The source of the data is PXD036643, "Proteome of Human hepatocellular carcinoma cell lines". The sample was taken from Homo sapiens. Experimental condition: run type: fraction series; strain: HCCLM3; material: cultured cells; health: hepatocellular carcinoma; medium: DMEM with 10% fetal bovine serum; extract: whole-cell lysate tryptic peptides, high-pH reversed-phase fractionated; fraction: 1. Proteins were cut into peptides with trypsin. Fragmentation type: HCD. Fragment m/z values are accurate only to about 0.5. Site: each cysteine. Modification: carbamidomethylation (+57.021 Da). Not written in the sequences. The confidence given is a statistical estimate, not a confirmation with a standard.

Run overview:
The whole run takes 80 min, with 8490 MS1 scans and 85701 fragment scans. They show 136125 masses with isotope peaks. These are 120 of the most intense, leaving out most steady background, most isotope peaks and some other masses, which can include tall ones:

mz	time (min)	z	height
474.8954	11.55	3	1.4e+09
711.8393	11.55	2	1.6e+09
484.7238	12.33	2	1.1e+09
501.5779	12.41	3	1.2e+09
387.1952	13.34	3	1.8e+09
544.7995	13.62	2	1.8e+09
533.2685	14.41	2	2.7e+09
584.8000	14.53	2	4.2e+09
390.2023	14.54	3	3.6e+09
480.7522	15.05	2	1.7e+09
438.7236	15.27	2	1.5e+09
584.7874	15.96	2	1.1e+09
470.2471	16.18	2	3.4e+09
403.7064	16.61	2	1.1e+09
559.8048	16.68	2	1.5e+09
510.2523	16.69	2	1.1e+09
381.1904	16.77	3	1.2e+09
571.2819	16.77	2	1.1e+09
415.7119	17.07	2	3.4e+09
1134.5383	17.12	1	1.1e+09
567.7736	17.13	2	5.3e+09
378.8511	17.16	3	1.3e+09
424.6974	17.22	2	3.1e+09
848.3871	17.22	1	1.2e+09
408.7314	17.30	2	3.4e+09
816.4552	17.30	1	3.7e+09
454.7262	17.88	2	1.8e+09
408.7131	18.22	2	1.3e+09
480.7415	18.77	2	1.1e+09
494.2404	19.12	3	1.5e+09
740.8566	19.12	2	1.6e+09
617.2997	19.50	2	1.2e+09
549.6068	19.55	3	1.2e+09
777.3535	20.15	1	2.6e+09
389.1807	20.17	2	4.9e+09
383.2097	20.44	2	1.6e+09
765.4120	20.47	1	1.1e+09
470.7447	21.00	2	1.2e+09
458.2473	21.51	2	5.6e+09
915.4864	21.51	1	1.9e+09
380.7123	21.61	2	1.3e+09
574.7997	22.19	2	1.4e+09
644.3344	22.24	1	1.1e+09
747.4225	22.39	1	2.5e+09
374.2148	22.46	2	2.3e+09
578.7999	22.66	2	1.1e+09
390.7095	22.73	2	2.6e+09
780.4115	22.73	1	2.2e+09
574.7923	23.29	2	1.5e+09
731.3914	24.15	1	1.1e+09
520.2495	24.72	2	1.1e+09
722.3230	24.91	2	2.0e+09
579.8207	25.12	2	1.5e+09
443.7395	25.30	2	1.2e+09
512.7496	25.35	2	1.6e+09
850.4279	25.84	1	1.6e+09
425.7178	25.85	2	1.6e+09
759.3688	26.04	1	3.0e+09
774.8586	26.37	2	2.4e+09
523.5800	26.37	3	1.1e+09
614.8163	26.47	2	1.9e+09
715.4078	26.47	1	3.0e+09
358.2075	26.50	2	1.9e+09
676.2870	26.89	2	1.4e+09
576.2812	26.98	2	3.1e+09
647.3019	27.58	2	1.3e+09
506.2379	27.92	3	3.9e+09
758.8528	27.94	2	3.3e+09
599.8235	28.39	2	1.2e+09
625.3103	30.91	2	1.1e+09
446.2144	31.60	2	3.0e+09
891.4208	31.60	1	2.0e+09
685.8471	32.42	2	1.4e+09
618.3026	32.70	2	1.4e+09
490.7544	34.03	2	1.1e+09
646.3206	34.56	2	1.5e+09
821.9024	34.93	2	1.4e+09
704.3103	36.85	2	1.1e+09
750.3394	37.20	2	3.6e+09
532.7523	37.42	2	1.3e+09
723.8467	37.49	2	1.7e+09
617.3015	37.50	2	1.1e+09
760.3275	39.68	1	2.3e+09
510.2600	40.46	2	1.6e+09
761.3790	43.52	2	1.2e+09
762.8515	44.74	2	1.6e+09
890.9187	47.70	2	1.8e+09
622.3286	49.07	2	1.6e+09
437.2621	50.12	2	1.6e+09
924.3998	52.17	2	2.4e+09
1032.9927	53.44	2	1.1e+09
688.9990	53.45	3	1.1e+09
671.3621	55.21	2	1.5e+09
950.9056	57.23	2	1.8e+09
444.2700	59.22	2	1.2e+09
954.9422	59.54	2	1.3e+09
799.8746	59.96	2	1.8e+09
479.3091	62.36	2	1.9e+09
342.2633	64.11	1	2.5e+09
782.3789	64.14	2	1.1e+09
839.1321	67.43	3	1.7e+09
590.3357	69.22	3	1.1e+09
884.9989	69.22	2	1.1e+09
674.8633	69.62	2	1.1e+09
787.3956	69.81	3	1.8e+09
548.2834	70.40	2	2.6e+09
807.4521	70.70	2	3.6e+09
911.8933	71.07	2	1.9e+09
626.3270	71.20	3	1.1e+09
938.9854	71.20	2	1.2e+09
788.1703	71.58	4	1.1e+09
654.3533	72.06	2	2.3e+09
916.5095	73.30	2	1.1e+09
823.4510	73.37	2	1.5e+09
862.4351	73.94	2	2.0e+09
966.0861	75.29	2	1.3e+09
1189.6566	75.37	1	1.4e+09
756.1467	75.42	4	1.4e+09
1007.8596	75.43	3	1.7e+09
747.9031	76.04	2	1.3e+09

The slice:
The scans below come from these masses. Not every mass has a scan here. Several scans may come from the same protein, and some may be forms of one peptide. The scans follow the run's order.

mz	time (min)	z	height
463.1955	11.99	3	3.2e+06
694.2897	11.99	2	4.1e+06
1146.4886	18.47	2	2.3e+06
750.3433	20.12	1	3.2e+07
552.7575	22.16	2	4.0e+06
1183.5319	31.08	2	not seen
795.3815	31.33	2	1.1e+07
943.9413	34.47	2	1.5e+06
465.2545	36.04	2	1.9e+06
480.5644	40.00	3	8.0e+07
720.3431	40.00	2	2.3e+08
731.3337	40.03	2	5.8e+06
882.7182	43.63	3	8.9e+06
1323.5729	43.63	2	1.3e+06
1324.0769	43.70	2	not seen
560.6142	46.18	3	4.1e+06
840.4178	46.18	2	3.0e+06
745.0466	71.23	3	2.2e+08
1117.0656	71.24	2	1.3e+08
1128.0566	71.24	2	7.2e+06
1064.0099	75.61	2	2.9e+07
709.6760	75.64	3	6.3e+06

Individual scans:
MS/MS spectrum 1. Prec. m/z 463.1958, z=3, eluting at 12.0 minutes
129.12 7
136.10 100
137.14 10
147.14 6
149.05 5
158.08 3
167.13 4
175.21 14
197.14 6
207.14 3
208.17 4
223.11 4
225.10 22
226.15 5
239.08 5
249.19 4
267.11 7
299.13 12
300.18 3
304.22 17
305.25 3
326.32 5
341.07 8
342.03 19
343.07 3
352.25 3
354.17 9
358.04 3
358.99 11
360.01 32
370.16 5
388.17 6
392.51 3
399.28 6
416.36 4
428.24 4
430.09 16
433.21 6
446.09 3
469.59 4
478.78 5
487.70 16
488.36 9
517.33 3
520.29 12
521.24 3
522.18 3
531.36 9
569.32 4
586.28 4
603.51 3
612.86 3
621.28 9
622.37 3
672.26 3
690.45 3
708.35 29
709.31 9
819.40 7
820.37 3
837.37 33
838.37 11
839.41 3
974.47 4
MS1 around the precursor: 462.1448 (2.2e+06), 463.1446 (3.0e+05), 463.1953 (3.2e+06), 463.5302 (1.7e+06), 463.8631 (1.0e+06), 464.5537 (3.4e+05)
What it could be:
* YYSHESTSEER: 0.99
From: TBC1 domain family member 16 (TBC1D16, Q8TBP0)
Identified fragments: immonium Y (136.10), y7 (837.37), y6 (708.35), y2 (304.22), y8++ (487.70), y1 (175.21), y4 (520.29), a2 (299.13), y7 isotope (838.37), y5 (621.28), y9++ (531.36), y6 isotope (709.31), b5++ (341.07), y7-H2O (819.40), y3 (433.21), y8 (974.47), y10++ (612.86), y4 isotope (521.24), y5 isotope (622.37)

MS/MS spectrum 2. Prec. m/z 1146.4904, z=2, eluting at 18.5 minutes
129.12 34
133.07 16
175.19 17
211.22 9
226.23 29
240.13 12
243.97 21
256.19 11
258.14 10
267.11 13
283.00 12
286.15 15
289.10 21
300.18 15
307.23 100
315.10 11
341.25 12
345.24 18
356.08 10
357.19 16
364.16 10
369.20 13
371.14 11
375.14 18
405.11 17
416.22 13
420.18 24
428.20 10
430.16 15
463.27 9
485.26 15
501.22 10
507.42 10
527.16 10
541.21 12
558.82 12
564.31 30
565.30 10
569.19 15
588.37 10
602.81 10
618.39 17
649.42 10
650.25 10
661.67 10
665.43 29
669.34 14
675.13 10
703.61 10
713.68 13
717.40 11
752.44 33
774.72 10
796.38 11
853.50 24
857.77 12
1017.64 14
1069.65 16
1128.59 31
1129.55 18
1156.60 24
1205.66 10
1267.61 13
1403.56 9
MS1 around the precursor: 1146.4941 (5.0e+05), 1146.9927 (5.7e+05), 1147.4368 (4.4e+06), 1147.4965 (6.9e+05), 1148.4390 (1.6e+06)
What it could be:
* DKTGTDSNSTESSETSTGSLCK: 0.99
From: Formin-binding protein 4 (FNBP4, Q8N3X1)
Identified fragments: y2 (307.23), y1-H2O (129.12), y7 (752.44), y5 (564.31), y6 (665.43), b2-H2O (226.23), y3 (420.18), y8 (853.50), y11 (1156.60), b3 (345.24), b6 (618.39), y10 (1069.65), b5-H2O (485.26), y12-H2O (1267.61), y5 isotope (565.30), b12-H2O (1205.66), y4 (507.42)

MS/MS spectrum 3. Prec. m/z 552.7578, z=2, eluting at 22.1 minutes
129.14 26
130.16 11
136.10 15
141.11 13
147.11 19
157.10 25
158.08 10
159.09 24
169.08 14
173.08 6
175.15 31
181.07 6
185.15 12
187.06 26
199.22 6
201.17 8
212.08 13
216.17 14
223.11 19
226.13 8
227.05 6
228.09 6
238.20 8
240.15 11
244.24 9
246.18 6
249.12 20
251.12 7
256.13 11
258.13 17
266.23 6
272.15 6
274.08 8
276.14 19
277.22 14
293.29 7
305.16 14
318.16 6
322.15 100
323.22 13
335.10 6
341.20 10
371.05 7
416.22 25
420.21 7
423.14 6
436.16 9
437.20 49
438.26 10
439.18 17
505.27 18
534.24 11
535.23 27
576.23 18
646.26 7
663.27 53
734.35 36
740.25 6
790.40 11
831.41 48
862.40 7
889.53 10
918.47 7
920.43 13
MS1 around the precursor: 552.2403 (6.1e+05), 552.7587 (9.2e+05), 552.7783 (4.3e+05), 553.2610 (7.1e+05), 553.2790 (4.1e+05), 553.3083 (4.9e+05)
What it could be:
* DASPASAGICR: 0.99
From: Nuclear pore complex protein Nup85 (NUP85, Q9BW27)
Identified fragments: y6 (663.27), y8 (831.41), y7 (734.35), y1 (175.15), b2 (187.06), y1-H2O (157.10), y8++ (416.22), a2 (159.09), y4 (505.27), y5 (576.23), b2-H2O (169.08), b3-H2O (256.13), b3 (274.08), b4 (371.05), y6-NH3 (646.26), y9 (918.47), a3 (246.18), y2 (335.10), y2-NH3 (318.16)

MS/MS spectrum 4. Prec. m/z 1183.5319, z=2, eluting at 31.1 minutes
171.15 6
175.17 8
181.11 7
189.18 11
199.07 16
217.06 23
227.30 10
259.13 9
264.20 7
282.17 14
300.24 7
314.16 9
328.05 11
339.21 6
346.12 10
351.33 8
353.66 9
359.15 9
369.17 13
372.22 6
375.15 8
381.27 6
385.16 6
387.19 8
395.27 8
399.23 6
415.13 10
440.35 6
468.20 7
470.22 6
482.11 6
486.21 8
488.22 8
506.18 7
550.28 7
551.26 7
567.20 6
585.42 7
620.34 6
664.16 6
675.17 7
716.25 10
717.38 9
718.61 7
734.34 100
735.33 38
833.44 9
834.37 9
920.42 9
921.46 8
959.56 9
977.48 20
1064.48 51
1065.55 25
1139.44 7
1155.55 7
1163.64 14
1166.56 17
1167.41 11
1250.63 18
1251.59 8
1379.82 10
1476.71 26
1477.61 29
What it could be:
* SEESAPTTSPESVSGSVPSSGSSGR: 0.99
From: UV excision repair protein RAD23 homolog A (RAD23A, P54725)
Identified fragments: y8 (734.34), y12 (1064.48), y8 isotope (735.33), y16 isotope (1477.61), y16 (1476.71), y12 isotope (1065.55), b2 (217.06), y11 (977.48), y14 (1250.63), b2-H2O (199.07), y13 (1163.64), b3-H2O (328.05), a2 (189.18), y8-H2O (716.25), y15 (1379.82), b4-H2O (415.13), b3 (346.12), y11-H2O or a10 (959.56), y9 (833.44), y10 (920.42), y14 isotope (1251.59), y1 (175.17), b5-H2O (486.21), y6 (550.28), y7-NH3 (620.34)

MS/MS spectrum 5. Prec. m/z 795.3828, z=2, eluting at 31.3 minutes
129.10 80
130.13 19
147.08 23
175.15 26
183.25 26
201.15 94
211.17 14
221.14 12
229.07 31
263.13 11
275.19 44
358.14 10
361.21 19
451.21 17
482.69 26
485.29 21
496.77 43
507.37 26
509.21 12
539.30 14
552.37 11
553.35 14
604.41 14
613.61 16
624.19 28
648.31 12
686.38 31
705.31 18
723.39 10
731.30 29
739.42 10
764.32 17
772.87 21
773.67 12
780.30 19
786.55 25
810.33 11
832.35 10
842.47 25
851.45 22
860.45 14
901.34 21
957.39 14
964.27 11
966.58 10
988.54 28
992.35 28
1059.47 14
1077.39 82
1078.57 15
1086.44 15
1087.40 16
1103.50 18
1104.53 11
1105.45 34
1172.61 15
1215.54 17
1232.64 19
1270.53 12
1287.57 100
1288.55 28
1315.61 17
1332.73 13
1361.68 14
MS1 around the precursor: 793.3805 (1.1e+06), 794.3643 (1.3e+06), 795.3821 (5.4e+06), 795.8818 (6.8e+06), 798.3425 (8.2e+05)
What it could be: unknown

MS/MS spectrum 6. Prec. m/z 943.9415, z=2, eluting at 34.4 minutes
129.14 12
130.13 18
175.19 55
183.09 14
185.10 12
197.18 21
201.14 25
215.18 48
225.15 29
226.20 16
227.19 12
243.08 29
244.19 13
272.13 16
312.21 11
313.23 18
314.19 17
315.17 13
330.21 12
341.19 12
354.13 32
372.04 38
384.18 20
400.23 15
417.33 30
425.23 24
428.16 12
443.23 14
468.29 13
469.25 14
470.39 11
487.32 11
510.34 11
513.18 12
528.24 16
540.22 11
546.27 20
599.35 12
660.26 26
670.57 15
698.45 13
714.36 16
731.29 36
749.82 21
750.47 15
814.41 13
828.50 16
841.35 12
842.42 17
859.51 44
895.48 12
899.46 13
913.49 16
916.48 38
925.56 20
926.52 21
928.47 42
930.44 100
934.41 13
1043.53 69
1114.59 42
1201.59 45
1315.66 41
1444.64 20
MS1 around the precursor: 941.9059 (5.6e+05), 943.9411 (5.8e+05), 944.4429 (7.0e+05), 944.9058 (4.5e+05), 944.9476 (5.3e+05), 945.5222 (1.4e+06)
What it could be:
* ELEAENSALAQANENQR: 0.99
From: Nck-associated protein 5-like (NCKAP5L, Q9HCH0)
Identified fragments: y8 (930.44), y9 (1043.53), y1 (175.19), a2 (215.18), y11 (1201.59), y7 (859.51), y10 (1114.59), y12 (1315.66), b3 (372.04), y6 (731.29), b3-H2O (354.13), y3 (417.33), b2-H2O (225.15), b2 (243.08), y5 (660.26), b4-H2O (425.23), y4 (546.27), y13 (1444.64), y7-NH3 (842.42), y4-H2O (528.24), y6-NH3 (714.36), y3-NH3 (400.23), b4 (443.23), y7-H2O (841.35)

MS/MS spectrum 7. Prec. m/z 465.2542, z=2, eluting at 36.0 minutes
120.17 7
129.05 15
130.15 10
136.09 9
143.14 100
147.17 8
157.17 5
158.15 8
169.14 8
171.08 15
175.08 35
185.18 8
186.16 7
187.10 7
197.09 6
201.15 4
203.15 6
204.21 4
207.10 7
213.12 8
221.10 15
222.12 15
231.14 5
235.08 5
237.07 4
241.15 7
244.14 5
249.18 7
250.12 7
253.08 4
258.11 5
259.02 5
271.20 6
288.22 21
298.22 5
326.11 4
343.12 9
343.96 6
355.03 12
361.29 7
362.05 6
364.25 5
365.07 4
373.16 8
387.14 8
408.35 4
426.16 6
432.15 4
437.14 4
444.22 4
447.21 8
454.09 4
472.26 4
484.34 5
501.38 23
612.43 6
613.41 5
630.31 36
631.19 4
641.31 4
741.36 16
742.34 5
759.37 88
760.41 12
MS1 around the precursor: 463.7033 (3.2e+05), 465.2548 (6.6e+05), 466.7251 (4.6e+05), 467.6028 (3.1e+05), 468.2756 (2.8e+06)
What it could be:
* GIEENVLR: 0.99
From: Nck-associated protein 5-like (NCKAP5L, Q9HCH0)
Identified fragments: a2 (143.14), y6 (759.37), y5 (630.31), y1 (175.08), y4 (501.38), y2 (288.22), y6-H2O (741.36), b2 (171.08), y6 isotope (760.41), y3 (387.14), y1-NH3 (158.15), y2-NH3 (271.20), y4-NH3 (484.34), y1-H2O (157.17), y5 isotope (631.19)

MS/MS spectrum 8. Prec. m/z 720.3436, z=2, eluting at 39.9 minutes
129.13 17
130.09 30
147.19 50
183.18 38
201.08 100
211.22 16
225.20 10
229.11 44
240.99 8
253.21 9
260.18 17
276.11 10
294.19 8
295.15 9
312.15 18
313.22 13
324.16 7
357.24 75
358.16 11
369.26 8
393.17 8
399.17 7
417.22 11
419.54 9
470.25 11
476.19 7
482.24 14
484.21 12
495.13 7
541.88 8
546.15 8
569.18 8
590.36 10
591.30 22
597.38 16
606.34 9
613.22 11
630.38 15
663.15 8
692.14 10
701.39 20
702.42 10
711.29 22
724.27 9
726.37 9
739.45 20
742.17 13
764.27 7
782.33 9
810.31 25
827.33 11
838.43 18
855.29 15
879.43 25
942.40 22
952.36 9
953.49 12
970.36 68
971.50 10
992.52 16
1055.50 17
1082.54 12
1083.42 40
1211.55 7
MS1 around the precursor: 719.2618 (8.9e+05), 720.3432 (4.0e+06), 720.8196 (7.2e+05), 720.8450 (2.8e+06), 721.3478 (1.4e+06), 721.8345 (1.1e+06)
What it could be:
* DLEEDHACIPIK: 0.99
From: Elongation factor 2 (EEF2, P13639)
Identified fragments: a2 (201.08), y3 (357.24), b8 (970.36), y1 (147.19), b2 (229.11), b9 (1083.42), y1-NH3 (130.09), b7 (810.31), y6 (701.39), y7 (838.43), y2 (260.18), y1-H2O (129.13), y5 (630.38), y9 (1082.54), y8 (953.49), b3 (358.16), y4 (470.25), y6 isotope (702.42), b8 isotope (971.50), b8-H2O (952.36), y10++ (606.34), a7 (782.33), y9++ (541.88), y10 (1211.55)

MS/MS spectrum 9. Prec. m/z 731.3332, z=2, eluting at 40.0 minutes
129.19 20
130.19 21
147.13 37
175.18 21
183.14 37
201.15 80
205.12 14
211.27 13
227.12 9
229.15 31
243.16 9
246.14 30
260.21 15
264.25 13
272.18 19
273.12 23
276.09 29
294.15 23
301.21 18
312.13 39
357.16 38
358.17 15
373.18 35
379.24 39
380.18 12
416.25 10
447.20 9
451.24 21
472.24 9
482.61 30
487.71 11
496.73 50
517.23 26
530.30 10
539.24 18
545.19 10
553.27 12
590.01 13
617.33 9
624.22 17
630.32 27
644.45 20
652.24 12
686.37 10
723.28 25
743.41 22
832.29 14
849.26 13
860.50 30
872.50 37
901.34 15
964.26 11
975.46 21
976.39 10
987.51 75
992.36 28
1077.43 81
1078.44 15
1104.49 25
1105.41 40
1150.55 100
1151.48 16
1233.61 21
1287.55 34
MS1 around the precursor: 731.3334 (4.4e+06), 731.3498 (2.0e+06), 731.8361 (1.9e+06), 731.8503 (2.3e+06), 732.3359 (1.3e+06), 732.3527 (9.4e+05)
Against scan 8, this peptide measures about 21.98 Da heavier. Shared peaks include that scan's b2, b3, y1, y2, y3 and y5. Shifted by that mass: that scan's b7 to 832.29, b8 to 992.36, b9 to 1105.41, y8 to 975.46, y9 to 1104.49.
What it could be:
* DLEEDHACIPIK + a sodium ion in place of a proton (+21.982 Da) (site open): 0.90
From: Elongation factor 2 (EEF2, P13639)
Identified fragments: a2 (201.15), b8++ (496.73), b9 (1105.41), y3 (357.16), y1 (147.13), b2 (229.15), b8 (992.36), y5 (630.32), y9 (1104.49), y8 (975.46), y10 (1233.61), b5 (624.22), y2 (260.21), b3 (358.17), b7 (832.29), y8 isotope (976.39), y2-NH3 (243.16), y10++ (617.33)

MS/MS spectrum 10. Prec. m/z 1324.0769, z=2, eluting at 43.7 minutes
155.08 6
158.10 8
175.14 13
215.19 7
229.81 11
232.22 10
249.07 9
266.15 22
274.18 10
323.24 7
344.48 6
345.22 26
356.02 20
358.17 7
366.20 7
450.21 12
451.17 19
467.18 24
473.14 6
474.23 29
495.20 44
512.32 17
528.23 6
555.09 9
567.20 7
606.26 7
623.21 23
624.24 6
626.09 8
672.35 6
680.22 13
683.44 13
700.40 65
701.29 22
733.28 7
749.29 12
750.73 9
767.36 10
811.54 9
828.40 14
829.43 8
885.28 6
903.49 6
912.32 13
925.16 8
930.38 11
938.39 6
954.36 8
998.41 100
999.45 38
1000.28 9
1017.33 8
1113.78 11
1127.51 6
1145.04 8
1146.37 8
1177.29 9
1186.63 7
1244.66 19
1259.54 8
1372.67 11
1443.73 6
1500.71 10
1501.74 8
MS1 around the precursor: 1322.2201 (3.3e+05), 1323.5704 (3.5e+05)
What it could be:
* DNQHQGSYSEGAQMN[Deamidated]GIQPEEIGR selected as M+1: 0.90
From: General vesicular transport factor p115 (USO1, O60763)
Identified fragments: y9 (998.41), y6 (700.40), b4 (495.20), y9 isotope (999.45), y4 (474.23), y3 (345.22), a4 (467.18), b5 (623.21), y6 isotope (701.29), y11 (1244.66), y7 (828.40), y6-NH3 (683.44), y1 (175.14), b8-H2O (912.32), b6 (680.22), b7-H2O (749.29), y12 (1372.67), b8 (930.38), y14 (1500.71), y2 (232.22), b7 (767.36), y21++ (1145.04), b10 (1146.37), y14 isotope (1501.74), b9 (1017.33), y7 isotope (829.43), y1-NH3 (158.10), b11-NH3 (1186.63), y2-NH3 (215.19), b5-NH3 (606.26), b3 (358.17), b5 isotope (624.24), y13 (1443.73)

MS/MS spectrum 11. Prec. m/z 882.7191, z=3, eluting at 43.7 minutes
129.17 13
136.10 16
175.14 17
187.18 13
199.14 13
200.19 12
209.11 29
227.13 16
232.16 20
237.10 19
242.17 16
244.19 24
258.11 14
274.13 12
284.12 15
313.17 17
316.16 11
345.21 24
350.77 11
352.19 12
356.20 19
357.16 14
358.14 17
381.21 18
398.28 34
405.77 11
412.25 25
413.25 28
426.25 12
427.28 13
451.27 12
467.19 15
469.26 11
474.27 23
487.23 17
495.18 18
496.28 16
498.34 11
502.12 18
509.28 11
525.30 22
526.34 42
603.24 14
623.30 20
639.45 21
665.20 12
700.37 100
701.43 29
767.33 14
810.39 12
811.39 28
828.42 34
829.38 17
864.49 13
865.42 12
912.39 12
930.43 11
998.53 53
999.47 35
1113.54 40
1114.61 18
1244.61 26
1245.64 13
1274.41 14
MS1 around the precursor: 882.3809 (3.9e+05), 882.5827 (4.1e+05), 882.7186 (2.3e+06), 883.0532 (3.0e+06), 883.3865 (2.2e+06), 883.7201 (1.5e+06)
What it could be:
* DNQHQGSYSEGAQMN[Deamidated]GIQPEEIGR: 0.99
From: General vesicular transport factor p115 (USO1, O60763)
Identified fragments: y6 (700.37), y9 (998.53), y10 (1113.54), y9 isotope (999.47), y7 (828.42), y6 isotope (701.43), y7-NH3 (811.39), y11 (1244.61), y3 (345.21), y4 (474.27), b5 (623.30), y2 (232.16), b4 (495.18), y10 isotope (1114.61), y1 (175.14), y7 isotope (829.38), b3 (358.14), immonium Y (136.10), a4 (467.19), b7 or b14++ (767.33), y5 (603.24), b12 (1274.41), y11 isotope (1245.64), y7-H2O (810.39), b8-H2O (912.39), y6++ (350.77), b9++ (509.28), b8 (930.43)

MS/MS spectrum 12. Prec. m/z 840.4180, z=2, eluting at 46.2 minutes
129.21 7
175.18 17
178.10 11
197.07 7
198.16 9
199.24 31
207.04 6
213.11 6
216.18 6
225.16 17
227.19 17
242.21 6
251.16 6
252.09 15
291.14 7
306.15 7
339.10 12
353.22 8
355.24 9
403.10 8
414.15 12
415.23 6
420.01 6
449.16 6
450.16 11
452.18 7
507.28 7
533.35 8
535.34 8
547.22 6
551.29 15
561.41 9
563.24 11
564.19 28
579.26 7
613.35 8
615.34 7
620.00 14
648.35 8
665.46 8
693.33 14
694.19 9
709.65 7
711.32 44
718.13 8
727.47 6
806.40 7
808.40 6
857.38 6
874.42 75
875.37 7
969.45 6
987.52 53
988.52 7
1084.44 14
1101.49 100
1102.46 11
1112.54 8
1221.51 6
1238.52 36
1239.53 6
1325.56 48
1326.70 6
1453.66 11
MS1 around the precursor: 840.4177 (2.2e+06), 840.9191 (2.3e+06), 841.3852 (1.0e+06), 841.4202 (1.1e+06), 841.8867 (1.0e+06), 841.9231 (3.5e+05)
What it could be:
* LLQSHNLYFGSNMR: 0.99
From: Nuclear pore complex protein Nup85 (NUP85, Q9BW27)
Identified fragments: y9 (1101.49), y7 (874.42), y8 (987.52), y11 (1325.56), y6 (711.32), y10 (1238.52), a2 (199.24), y5 (564.19), y1 (175.18), b2 (227.19), a5 or y9++ (551.29), y9-NH3 (1084.44), b6 (693.33), y10++ (620.00), y12 (1453.66), y9 isotope (1102.46), b3 (355.24), b5-H2O (561.41), a6 (665.46), y3-NH3 (403.10), b7 (806.40), y2 (306.15), b5 (579.26), y8 isotope (988.52), y7 isotope (875.37), y4 (507.28), y11 isotope (1326.70), y5-NH3 (547.22), y10-NH3 (1221.51), y12++ (727.47), y7-NH3 (857.38), y10 isotope (1239.53)

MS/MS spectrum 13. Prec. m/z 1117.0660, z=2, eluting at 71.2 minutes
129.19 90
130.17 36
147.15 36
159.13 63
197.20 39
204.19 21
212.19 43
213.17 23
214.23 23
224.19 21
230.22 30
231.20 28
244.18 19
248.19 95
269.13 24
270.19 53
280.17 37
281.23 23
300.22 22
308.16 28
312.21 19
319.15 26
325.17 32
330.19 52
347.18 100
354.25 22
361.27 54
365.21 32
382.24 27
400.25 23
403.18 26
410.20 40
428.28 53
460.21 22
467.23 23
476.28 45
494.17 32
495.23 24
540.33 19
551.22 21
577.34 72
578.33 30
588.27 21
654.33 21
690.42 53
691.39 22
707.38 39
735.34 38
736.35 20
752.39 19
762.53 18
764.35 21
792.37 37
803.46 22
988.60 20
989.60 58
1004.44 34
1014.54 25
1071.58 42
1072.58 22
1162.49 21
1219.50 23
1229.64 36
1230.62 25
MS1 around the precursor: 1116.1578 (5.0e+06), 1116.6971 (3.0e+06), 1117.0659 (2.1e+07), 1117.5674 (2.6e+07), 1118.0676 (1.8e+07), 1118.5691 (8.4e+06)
What it could be:
* KIWCFGPDGTGPNILTDITK: 0.99
From: Elongation factor 2 (EEF2, P13639)
Identified fragments: y2 (248.19), y1-H2O (129.19), y5 (577.34), immonium W (159.13), y3 (361.27), y6 (690.42), b3 (428.28), y4 (476.28), y10 (1071.58), b3-H2O (410.20), b5 (735.34), b6 (792.37), y1 (147.15), y12 (1229.64), b8 (1004.44), y5 isotope (578.33), y9 (1014.54), y12 isotope (1230.62), b11 (1219.50), a3 (400.25), y7 (803.46), y10 isotope (1072.58), y6 isotope (691.39), b2-H2O (224.19), b10 (1162.49), b4 (588.27), a6 (764.35), b5 isotope (736.35)

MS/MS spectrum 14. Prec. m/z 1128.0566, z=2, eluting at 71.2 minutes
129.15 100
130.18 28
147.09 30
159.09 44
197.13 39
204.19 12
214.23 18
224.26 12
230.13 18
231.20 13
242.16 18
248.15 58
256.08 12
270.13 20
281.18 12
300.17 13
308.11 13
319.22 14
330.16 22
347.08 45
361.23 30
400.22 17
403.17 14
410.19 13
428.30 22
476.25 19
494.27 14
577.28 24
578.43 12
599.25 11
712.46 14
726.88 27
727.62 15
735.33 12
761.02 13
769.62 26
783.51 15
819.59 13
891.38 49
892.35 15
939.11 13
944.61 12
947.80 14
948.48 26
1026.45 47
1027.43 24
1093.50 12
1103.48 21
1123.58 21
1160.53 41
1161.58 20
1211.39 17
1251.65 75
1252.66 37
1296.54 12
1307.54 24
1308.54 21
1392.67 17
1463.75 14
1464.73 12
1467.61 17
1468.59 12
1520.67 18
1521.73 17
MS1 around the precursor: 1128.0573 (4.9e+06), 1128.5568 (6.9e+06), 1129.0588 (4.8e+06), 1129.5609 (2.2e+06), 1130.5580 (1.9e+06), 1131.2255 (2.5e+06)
What it could be: unassigned

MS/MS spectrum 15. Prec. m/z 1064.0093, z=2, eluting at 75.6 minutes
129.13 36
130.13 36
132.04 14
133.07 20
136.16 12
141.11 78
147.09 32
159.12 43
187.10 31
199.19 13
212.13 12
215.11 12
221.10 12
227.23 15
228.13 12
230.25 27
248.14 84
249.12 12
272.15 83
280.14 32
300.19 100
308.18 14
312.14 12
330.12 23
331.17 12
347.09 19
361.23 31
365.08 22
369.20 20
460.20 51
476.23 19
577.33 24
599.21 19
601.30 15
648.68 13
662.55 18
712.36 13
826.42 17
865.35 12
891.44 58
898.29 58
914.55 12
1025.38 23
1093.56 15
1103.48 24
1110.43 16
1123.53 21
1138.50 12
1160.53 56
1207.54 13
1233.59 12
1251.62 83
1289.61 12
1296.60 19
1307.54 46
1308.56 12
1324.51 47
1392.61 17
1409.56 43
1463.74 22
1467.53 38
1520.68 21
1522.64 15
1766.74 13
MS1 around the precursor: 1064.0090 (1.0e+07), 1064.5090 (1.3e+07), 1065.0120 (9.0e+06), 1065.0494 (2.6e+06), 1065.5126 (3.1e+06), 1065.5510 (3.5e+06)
Compared with scan 13, the neutral mass is about 106.11 Da lighter. Recurring here: scan 13's y1, y2, y3, y4 and y5. Shifted by that mass: that scan's b8 to 898.29 (b7 here).
What it could be:
* IWCFGPDGTGPNILTDITK and a sodium ion in place of a proton (+21.982 Da), position not fixed by the fragments: 0.90
From: Elongation factor 2 (EEF2, P13639)
Identified fragments: b2 (300.19), y2 (248.14), a2 (272.15), b7 (898.29), b3 (460.20), b12 (1324.51), b12-NH3 (1307.54), immonium W (159.12), y1-H2O (129.13), y1 (147.09), y3 (361.23), y5 (577.33), y14 (1463.74), y15 (1520.68), y4 (476.23), b16 (1766.74), y17++ (914.55), b12-NH3 isotope (1308.56)

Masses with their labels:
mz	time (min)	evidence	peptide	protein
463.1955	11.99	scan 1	YYSHESTSEER	TBC1D16
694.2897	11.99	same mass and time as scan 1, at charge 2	YYSHESTSEER	TBC1D16
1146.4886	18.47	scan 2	DKTGTDSNSTESSETSTGSLCK	FNBP4
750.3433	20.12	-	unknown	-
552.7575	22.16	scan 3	DASPASAGICR	NUP85
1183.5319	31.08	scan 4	SEESAPTTSPESVSGSVPSSGSSGR	RAD23A
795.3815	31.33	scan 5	unknown	-
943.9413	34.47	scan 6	ELEAENSALAQANENQR	NCKAP5L
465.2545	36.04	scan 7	GIEENVLR	NCKAP5L
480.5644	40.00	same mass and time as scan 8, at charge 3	DLEEDHACIPIK	EEF2
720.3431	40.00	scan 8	DLEEDHACIPIK	EEF2
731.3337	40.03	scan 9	DLEEDHACIPIK + a sodium ion in place of a proton (+21.982 Da) (site open)	EEF2
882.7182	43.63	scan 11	DNQHQGSYSEGAQMN[Deamidated]GIQPEEIGR	USO1
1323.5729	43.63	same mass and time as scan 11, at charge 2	DNQHQGSYSEGAQMN[Deamidated]GIQPEEIGR	USO1
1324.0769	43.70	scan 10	DNQHQGSYSEGAQMN[Deamidated]GIQPEEIGR selected as M+1	USO1
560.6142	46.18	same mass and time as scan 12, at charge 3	LLQSHNLYFGSNMR	NUP85
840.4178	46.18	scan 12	LLQSHNLYFGSNMR	NUP85
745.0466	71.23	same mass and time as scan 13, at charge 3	KIWCFGPDGTGPNILTDITK	EEF2
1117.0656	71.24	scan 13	KIWCFGPDGTGPNILTDITK	EEF2
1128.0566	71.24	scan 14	unknown	-
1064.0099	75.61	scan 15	IWCFGPDGTGPNILTDITK with a sodium ion in place of a proton (+21.982 Da); the site is not settled	EEF2
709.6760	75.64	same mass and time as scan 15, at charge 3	IWCFGPDGTGPNILTDITK plus a sodium ion in place of a proton (+21.982 Da), site not determined	EEF2

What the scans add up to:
- Scans 3 and 12: 2 peptides of Nuclear pore complex protein Nup85 (NUP85, Q9BW27). These scans cover residues 221-231 and 386-399 of its 656 residues.
- Scans 6 and 7: 2 peptides of Nck-associated protein 5-like (NCKAP5L, Q9HCH0). These scans cover residues 39-55 and 890-897 of its 1334 residues.
- Scans 8, 9, 13 and 15: 3 peptides of Elongation factor 2 (EEF2, P13639). These scans cover residues 560-571 and 648-667 of its 858 residues.